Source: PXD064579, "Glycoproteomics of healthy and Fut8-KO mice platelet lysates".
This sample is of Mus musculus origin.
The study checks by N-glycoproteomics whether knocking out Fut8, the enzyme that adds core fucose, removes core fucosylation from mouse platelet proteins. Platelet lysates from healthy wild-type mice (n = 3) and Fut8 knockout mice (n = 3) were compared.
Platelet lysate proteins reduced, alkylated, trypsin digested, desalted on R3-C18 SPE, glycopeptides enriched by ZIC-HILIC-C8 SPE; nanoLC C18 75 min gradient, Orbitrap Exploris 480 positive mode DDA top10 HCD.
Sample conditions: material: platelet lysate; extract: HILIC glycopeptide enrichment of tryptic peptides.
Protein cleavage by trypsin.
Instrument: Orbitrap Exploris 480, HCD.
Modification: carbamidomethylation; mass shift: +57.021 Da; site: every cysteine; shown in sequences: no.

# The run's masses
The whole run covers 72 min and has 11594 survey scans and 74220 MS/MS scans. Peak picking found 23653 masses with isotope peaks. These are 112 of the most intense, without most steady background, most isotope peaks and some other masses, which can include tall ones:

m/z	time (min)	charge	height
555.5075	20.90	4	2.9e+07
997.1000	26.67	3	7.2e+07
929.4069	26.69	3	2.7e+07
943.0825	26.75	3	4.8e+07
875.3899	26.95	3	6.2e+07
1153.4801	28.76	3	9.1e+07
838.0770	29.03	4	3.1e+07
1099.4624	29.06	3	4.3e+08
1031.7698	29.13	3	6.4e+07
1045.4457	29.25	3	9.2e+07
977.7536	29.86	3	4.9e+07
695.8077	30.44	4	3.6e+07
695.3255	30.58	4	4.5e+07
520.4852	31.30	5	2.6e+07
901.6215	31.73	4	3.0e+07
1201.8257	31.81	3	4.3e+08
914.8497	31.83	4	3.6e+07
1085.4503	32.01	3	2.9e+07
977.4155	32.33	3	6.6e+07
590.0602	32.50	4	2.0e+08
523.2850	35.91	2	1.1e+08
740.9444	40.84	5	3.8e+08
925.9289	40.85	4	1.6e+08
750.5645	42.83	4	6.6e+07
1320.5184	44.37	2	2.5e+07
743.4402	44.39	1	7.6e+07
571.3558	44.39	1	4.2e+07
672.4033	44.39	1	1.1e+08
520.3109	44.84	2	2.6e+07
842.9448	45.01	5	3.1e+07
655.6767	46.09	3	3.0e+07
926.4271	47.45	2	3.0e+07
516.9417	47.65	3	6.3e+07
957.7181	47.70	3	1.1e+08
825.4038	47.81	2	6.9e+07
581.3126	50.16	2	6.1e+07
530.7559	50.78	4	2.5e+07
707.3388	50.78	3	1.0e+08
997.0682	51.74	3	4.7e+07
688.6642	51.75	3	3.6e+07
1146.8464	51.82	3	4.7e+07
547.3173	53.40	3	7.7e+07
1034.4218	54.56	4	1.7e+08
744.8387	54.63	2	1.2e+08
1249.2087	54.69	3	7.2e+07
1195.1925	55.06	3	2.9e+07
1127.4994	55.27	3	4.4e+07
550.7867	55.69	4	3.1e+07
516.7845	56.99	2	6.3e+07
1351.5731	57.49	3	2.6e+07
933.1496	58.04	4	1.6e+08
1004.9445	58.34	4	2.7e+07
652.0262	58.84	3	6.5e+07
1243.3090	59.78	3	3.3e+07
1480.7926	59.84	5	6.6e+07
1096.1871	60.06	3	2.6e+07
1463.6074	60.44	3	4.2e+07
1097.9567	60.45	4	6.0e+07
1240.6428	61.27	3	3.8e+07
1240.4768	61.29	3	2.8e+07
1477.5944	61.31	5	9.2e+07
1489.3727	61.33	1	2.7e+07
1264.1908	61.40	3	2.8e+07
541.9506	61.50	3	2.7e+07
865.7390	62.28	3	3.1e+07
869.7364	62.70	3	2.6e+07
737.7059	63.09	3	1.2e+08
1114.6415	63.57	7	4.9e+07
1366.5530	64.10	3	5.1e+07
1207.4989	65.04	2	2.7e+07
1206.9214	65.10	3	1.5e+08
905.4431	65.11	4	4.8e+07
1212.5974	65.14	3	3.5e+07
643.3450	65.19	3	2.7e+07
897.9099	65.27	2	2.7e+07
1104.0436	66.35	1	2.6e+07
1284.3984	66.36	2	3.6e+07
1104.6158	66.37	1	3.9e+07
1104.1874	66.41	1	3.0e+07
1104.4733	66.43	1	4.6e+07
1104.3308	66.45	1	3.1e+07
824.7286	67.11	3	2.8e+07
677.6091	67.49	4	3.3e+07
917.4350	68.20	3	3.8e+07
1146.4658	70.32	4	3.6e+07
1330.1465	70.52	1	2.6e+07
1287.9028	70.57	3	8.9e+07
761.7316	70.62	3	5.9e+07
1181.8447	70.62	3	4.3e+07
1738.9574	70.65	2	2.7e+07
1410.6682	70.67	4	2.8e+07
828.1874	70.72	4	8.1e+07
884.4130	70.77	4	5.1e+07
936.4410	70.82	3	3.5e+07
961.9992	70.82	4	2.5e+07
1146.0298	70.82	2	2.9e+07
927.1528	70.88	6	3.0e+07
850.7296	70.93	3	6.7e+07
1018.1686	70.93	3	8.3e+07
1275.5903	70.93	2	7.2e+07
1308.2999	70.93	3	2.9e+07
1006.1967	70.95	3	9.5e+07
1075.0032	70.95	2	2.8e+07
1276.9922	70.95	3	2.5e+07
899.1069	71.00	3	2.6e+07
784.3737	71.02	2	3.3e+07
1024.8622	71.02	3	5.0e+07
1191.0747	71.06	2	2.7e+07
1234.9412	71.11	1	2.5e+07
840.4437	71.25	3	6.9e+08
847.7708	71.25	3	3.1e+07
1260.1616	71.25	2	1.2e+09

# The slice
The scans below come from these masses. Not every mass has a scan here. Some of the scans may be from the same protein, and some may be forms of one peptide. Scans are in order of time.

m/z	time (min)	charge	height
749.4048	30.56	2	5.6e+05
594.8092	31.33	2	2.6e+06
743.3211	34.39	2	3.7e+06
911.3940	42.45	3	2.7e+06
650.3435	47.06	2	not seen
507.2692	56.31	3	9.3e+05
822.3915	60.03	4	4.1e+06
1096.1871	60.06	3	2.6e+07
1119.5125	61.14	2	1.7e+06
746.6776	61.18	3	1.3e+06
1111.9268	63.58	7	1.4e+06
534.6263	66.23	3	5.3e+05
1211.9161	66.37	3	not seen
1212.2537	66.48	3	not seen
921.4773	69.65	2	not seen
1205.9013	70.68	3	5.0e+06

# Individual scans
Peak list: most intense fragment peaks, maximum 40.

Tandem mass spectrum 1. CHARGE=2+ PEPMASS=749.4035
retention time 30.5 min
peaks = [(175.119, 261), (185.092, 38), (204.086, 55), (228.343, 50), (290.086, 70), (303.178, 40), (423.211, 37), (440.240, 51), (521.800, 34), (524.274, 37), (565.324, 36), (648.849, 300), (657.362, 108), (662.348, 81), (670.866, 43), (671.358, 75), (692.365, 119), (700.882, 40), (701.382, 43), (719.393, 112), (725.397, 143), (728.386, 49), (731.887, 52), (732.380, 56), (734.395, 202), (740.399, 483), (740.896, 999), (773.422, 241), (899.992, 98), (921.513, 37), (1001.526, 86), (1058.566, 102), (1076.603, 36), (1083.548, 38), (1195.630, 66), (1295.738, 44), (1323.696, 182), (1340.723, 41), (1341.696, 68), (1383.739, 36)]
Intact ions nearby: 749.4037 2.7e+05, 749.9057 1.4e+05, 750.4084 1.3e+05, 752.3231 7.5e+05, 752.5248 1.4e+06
Fragment ions: {"y1": 175.119, "y2": 303.178, "y3": 440.240, "y6": 773.422, "y8(2+)": 521.800, "y9(2+)": 565.324, "y11(2+)": 657.362, "y12(2+)": 700.882, "b2": 185.092, "b7": 725.397, "b9": 921.513, "b10": 1058.566, "b11": 1195.630, "b12": 1323.696, "b12(2+)": 662.348, "y3-17": 423.211, "y11-17(2+)": 648.849, "y12-17": 1383.739, "y12-17(2+)": 692.365, "precursor-18(2+)": 740.399, "precursor-17(2+)": 740.896, "y12(2+) iso1": 701.382}
Hits:
1. PSPSSIRPVHHQR (0.99)

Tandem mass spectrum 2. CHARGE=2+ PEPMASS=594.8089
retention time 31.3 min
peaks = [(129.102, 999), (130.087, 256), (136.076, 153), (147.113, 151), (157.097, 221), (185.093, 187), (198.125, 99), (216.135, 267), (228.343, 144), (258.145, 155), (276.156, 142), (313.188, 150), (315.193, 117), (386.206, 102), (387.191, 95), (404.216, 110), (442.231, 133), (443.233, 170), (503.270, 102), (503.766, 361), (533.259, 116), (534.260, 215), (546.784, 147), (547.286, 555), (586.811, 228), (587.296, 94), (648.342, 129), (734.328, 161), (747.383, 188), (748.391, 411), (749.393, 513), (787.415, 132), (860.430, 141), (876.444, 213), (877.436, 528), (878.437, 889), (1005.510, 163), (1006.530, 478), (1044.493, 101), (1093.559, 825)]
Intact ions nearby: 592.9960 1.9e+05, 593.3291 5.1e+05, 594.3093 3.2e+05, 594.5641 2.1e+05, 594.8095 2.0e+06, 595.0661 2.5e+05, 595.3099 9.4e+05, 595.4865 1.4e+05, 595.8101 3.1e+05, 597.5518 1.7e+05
Fragment ions: {"y1": 147.113, "y2": 276.156, "y3": 404.216, "y4": 533.259, "y1-18": 129.102, "y1-17": 130.087, "y2-18": 258.145, "y3-18": 386.206, "y3-17": 387.191}
Hits:
1. KQWRGEQEK (0.85)

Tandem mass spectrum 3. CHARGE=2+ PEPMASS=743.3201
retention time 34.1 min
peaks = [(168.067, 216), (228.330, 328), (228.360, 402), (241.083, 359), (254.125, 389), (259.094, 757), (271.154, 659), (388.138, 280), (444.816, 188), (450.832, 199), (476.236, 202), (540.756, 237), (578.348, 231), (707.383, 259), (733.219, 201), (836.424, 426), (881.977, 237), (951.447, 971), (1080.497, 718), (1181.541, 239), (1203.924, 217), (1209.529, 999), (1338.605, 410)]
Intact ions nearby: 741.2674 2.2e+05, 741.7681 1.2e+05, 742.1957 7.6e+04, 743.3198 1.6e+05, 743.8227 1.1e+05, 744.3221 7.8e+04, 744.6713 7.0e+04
Fragment ions: {"b2": 271.154, "b5": 578.348, "b6": 707.383, "b7": 836.424, "b8": 951.447, "b8(2+)": 476.236, "b9": 1080.497, "b9(2+)": 540.756, "b10": 1209.529, "b11": 1338.605, "y2-18": 259.094, "y3-18": 388.138, "b2-17": 254.125}
Hits:
1. NRPPLEEDEEEE (0.99)

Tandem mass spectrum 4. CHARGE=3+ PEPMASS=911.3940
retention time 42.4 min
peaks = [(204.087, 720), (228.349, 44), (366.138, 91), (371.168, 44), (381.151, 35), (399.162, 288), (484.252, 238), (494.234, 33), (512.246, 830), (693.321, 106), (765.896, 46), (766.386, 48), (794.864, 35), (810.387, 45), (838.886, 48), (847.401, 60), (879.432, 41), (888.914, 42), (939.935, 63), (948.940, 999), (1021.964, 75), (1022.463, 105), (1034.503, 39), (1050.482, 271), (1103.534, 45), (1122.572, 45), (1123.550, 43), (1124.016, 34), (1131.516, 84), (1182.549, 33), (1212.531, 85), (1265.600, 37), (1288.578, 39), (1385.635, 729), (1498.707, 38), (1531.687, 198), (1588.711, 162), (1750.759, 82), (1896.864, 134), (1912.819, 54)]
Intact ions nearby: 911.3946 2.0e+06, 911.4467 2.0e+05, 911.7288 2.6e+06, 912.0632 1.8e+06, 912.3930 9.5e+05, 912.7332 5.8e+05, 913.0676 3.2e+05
Fragment ions: -
Hits: none found

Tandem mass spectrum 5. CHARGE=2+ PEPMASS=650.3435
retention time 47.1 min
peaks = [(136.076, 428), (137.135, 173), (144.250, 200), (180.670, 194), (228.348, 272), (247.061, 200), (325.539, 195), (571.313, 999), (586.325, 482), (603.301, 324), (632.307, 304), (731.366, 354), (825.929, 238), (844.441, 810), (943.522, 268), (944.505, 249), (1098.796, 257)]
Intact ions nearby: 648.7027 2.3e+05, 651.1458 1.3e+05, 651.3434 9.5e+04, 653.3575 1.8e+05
Fragment ions: {"y5": 603.301, "y6": 731.366, "y7": 844.441, "y8": 943.522, "y10(2+)": 571.313}
Hits:
1. GTPTVLQHFSGR (0.90)

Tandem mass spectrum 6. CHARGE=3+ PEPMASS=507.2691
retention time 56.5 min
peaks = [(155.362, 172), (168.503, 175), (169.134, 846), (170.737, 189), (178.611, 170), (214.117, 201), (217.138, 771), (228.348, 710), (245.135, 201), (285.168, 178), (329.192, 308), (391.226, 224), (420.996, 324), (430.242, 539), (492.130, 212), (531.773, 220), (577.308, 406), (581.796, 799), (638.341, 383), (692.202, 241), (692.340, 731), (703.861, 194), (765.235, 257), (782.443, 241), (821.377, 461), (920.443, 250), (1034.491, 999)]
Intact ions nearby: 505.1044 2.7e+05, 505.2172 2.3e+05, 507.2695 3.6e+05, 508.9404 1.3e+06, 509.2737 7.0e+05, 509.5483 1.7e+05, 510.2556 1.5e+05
Fragment ions: {"y3": 329.192, "y4": 430.242, "y5": 577.308, "y6": 692.340, "y7": 821.377, "y8": 920.443, "y9": 1034.491, "y10(2+)": 581.796, "y11(2+)": 638.341, "y12(2+)": 703.861, "b2": 245.135, "a2": 217.138, "int(NV)": 214.117}
Hits:
1. IMLKNVEDFTGPR (0.99)

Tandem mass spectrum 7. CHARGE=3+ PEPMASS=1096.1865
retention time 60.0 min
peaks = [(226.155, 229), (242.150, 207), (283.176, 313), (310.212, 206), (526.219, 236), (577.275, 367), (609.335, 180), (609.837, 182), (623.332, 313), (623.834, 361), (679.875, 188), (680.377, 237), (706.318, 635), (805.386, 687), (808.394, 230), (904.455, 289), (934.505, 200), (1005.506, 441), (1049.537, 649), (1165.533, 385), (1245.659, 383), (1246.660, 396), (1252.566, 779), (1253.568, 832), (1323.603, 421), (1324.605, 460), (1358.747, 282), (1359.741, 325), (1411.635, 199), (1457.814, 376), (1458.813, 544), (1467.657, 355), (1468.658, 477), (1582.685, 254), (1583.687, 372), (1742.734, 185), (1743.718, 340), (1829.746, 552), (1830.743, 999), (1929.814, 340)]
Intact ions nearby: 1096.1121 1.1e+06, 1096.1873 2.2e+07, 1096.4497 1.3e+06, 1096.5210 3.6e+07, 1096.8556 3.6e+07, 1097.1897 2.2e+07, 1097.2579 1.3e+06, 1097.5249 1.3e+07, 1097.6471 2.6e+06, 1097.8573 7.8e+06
Fragment ions: {"y4": 577.275, "y5": 706.318, "y6": 805.386, "y7": 904.455, "y8": 1005.506, "y9": 1165.533, "y10": 1252.566, "y11": 1323.603, "y13": 1467.657, "y14": 1582.685, "y16": 1829.746, "b2": 242.150, "b9": 934.505, "b10": 1049.537, "b12": 1245.659, "b12(2+)": 623.332, "b13": 1358.747, "b13(2+)": 679.875, "b14": 1457.814, "int(PK)": 226.155, "int(GPK)": 283.176, "int(PVL)": 310.212, "b12(2+) iso1": 623.834, "b13(2+) iso1": 680.377, "b12 iso1": 1246.660, "y10 iso1": 1253.568, "y11 iso1": 1324.605, "b13 iso1": 1359.741, "b14 iso1": 1458.813, "y13 iso1": 1468.658, "y14 iso1": 1583.687, "y16 iso1": 1830.743}
Hits:
1. LQGPKPGQQDPVLVSCDGSASCTVVECELR (0.99)

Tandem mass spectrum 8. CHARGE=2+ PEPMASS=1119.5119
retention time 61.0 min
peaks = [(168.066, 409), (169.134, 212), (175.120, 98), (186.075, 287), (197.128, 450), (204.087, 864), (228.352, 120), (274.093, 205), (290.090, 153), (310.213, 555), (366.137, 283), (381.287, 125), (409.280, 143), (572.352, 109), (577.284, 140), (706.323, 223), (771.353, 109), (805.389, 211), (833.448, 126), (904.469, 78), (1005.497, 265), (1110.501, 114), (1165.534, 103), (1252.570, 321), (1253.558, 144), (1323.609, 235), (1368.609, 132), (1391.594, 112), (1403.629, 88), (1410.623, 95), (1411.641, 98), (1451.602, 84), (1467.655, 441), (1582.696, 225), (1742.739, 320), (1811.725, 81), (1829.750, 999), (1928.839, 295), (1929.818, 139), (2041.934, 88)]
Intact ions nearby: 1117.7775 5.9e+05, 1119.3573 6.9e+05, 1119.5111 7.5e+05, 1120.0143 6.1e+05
Against scan 7, this peptide measures about 1048.53 Da lighter. Recurring here: scan 7's y7, y8, y9, y10, y11, y13, y14 and y16. Moved by the same mass: that scan's b12 to 197.128 (b2 here), b13 to 310.213 (b3 here), b14 to 409.280 (b4 here).
Fragment ions: {"y1": 175.120, "y4": 577.284, "y5": 706.323, "y6": 805.389, "y7": 904.469, "y8": 1005.497, "y9": 1165.534, "y10": 1252.570, "y11": 1323.609, "y12": 1410.623, "y13": 1467.655, "y14": 1582.696, "y15": 1742.739, "y16": 1829.750, "y17": 1928.839, "y18": 2041.934, "b2": 197.128, "b3": 310.213, "b4": 409.280, "y16-18": 1811.725, "a2": 169.134, "a4": 381.287, "precursor-18(2+)": 1110.501}
Hits:
1. PVLVSCDGSASCTVVECELR (0.99)

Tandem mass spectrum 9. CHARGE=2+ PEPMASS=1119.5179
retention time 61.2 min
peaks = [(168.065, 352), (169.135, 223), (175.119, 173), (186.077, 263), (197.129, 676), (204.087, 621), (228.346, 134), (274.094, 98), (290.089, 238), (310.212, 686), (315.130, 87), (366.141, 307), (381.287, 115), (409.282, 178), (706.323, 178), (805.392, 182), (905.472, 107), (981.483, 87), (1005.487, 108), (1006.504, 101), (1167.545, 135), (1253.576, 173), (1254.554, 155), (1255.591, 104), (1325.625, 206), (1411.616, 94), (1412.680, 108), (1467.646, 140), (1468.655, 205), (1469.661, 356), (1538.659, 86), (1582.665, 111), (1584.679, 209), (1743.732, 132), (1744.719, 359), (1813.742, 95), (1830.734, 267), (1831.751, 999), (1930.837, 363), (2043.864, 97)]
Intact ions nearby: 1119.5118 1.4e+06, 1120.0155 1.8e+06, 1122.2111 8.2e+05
The same precursor as scan 8 and at about the same time. The peaks in common include that scan's b3, b4, y1, y5, y6, y8, y13 and y14.
Fragment ions: {"y1": 175.119, "y5": 706.323, "y6": 805.392, "y8": 1005.487, "y13": 1467.646, "y14": 1582.665, "b2": 197.129, "b3": 310.212, "b4": 409.282, "a2": 169.135, "a4": 381.287, "y13 iso1": 1468.655, "y13 iso2": 1469.661}
Hits:
1. PVLVSCDGSASCTVVECELR (0.90)

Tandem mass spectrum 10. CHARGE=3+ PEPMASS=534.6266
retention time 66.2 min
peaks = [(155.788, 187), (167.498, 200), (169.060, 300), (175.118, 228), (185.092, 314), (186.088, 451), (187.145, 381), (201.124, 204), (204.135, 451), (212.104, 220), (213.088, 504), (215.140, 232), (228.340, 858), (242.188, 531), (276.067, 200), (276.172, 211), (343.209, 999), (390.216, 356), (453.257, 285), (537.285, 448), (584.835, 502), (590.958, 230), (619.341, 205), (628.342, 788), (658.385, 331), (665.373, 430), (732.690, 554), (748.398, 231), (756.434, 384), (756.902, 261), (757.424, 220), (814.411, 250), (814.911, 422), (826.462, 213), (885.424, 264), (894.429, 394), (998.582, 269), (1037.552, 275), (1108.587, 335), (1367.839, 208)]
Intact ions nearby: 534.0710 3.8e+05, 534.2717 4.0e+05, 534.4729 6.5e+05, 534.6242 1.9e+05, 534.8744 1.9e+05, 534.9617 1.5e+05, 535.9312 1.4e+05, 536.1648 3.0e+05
Fragment ions: {"y1": 175.118, "y3": 343.209, "y6": 628.342, "y7": 756.434, "y9": 998.582, "y11(2+)": 584.835, "y12(2+)": 658.385, "b2": 186.088, "y14-18(2+)": 756.902, "b2-17": 169.060}
Hits:
1. ANTFVAELKGLDPAR (0.99)

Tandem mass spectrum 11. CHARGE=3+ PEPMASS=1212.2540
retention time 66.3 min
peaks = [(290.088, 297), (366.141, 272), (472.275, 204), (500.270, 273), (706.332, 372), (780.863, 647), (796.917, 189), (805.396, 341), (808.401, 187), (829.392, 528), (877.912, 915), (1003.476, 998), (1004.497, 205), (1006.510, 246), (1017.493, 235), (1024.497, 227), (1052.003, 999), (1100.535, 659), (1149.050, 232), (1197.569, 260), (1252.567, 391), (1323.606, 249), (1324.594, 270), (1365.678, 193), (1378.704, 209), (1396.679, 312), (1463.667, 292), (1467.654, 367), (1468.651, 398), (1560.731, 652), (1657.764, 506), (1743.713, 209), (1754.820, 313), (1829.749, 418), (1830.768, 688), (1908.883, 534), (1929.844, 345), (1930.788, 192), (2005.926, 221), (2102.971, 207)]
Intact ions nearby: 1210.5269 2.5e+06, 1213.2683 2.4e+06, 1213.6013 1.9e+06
Fragment ions: {"y5": 706.332, "y6": 805.396, "y10": 1252.567, "y11": 1323.606, "y13": 1467.654, "y16": 1829.749, "y24-18(2+)": 1324.594, "b19-17(2+)": 1017.493, "y13 iso1": 1468.651}
Hits:
1. QAFLQGPKPGQQDPVLVSCDGSASCTVVECELR as its M+2 isotope (0.20)
2. QAFLQ[Deamidated]GPKPGQQDPVLVSCDGSASCTVVECELR as its M+1 isotope (0.10)
3. QAFLQGPKPGQQ[Deamidated]DPVLVSCDGSASCTVVECELR as its M+1 isotope (0.10)
4. QAFLQGPKPGQ[Deamidated]QDPVLVSCDGSASCTVVECELR as its M+1 isotope (0.10)

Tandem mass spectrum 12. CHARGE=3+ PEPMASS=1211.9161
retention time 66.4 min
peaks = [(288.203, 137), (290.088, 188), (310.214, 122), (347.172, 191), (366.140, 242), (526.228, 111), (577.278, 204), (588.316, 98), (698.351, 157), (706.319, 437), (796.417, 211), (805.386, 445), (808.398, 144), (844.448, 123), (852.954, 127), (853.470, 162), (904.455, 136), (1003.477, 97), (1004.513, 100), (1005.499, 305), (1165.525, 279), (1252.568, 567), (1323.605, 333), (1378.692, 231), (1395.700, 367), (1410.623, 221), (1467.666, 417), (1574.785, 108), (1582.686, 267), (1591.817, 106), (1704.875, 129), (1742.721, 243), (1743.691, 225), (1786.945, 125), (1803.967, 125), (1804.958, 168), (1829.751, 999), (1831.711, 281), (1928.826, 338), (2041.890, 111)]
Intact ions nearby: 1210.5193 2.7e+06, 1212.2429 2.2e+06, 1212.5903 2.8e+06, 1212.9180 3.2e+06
Fragment ions: {"y2": 288.203, "y4": 577.278, "y5": 706.319, "y6": 805.386, "y7": 904.455, "y8": 1005.499, "y9": 1165.525, "y10": 1252.568, "y11": 1323.605, "y12": 1410.623, "y13": 1467.666, "y14": 1582.686, "y15": 1742.721, "y16": 1829.751, "y17": 1928.826, "y18": 2041.890, "b3": 347.172, "b5": 588.316, "b13": 1395.700, "b13(2+)": 698.351, "b15": 1591.817, "b15(2+)": 796.417, "b16": 1704.875, "b16(2+)": 852.954, "b17": 1803.967, "b8-17": 853.470, "b13-17": 1378.692, "b15-17": 1574.785, "b16-17(2+)": 844.448, "b17-17": 1786.945, "int(PVL)": 310.214, "int(PGQQD)": 526.228, "b17 iso1": 1804.958}
Hits:
1. QAFLQGPKPGQQDPVLVSCDGSASCTVVECELR as its M+1 isotope (0.99)

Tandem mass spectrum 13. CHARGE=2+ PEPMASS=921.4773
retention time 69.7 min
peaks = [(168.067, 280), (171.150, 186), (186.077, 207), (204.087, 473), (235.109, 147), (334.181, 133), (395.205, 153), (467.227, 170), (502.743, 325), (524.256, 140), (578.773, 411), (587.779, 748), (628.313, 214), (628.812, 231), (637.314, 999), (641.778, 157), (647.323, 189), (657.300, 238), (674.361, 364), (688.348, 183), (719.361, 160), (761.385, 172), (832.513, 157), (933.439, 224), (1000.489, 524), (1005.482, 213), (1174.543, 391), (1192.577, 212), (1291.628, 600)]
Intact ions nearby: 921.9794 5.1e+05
Fragment ions: {"b6": 674.361, "b7": 761.385, "b9": 933.439, "b9(2+)": 467.227, "b10(2+)": 502.743, "b12": 1192.577, "b13": 1291.628, "b12-18": 1174.543, "b12-18(2+)": 587.779, "b13-18(2+)": 637.314}
Hits:
1. RMSTVVSGDASTVYAVVV as its M+1 isotope (0.80)

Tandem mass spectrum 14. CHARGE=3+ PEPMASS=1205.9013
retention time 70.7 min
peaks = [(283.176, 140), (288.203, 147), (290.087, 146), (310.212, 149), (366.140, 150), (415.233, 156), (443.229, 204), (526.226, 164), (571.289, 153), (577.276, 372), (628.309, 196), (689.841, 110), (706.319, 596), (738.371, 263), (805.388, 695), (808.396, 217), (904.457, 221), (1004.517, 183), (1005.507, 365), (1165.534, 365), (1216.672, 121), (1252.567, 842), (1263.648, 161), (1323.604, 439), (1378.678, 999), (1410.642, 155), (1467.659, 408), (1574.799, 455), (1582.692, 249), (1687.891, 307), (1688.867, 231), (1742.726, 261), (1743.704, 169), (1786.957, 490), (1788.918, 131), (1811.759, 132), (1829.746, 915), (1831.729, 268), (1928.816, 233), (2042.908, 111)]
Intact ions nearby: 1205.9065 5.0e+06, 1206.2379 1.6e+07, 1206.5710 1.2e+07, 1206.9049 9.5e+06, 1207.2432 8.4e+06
Relative to scan 7, this peptide measures about 329.14 Da heavier. The peaks in common include that scan's y7, y8, y9, y10, y11, y13, y14 and y16. Shifted by that mass: that scan's b2 to 571.289 (b5 here), b9 to 1263.648 (b12 here), b10 to 1378.678 (b13 here), b12 to 1574.799 (b15 here), b13 to 1687.891 (b16 here).
Fragment ions: {"y2": 288.203, "y4": 577.276, "y5": 706.319, "y6": 805.388, "y7": 904.457, "y8": 1005.507, "y9": 1165.534, "y10": 1252.567, "y11": 1323.604, "y12": 1410.642, "y13": 1467.659, "y14": 1582.692, "y15": 1742.726, "y16": 1829.746, "y17": 1928.816, "b4": 443.229, "b5": 571.289, "b6": 628.309, "b12": 1263.648, "b13": 1378.678, "b13(2+)": 689.841, "b14(2+)": 738.371, "b15": 1574.799, "b16": 1687.891, "b17": 1786.957, "a4": 415.233, "int(GPK)": 283.176, "int(PVL)": 310.212, "int(PGQQD)": 526.226}
Hits:
1. [Gln->pyro-Glu]-QAFLQGPKPGQQDPVLVSCDGSASCTVVECELR (0.99)

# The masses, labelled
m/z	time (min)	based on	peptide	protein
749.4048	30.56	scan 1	PSPSSIRPVHHQR	Itga2b
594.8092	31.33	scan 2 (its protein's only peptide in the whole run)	KQWRGEQEK	Wwc2 (rests on one peptide)
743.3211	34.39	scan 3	NRPPLEEDEEEE	Itga2b
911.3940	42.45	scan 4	no label	-
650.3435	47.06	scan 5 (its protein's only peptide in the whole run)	GTPTVLQHFSGR	Mpig6b (rests on one peptide)
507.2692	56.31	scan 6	IMLKNVEDFTGPR	Spcs3
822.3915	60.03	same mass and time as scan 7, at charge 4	LQGPKPGQQDPVLVSCDGSASCTVVECELR	Itga2b
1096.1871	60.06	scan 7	LQGPKPGQQDPVLVSCDGSASCTVVECELR	Itga2b
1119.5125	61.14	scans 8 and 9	PVLVSCDGSASCTVVECELR	Itga2b
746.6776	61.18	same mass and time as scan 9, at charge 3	PVLVSCDGSASCTVVECELR	Itga2b
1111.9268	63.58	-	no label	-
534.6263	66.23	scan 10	ANTFVAELKGLDPAR	Mdh2
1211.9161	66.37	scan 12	QAFLQGPKPGQQDPVLVSCDGSASCTVVECELR as its M+1 isotope	Itga2b
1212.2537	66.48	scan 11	QAFLQGPKPGQQDPVLVSCDGSASCTVVECELR as its M+2 isotope (only a guess)	Itga2b, if the peptide is right
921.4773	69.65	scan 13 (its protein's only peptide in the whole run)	RMSTVVSGDASTVYAVVV as its M+1 isotope (uncertain)	Mpig6b, if the peptide is right (rests on one peptide)
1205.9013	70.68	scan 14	[Gln->pyro-Glu]-QAFLQGPKPGQQDPVLVSCDGSASCTVVECELR	Itga2b

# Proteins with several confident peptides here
- Scans 1, 3, 7, 8, 9, 12 and 14: 5 peptides of Integrin alpha-IIb (Itga2b, Q9QUM0). These scans cover residues 871-883, 887-919 and 1022-1033 of its 1033 residues. Scan 11 may belong here too.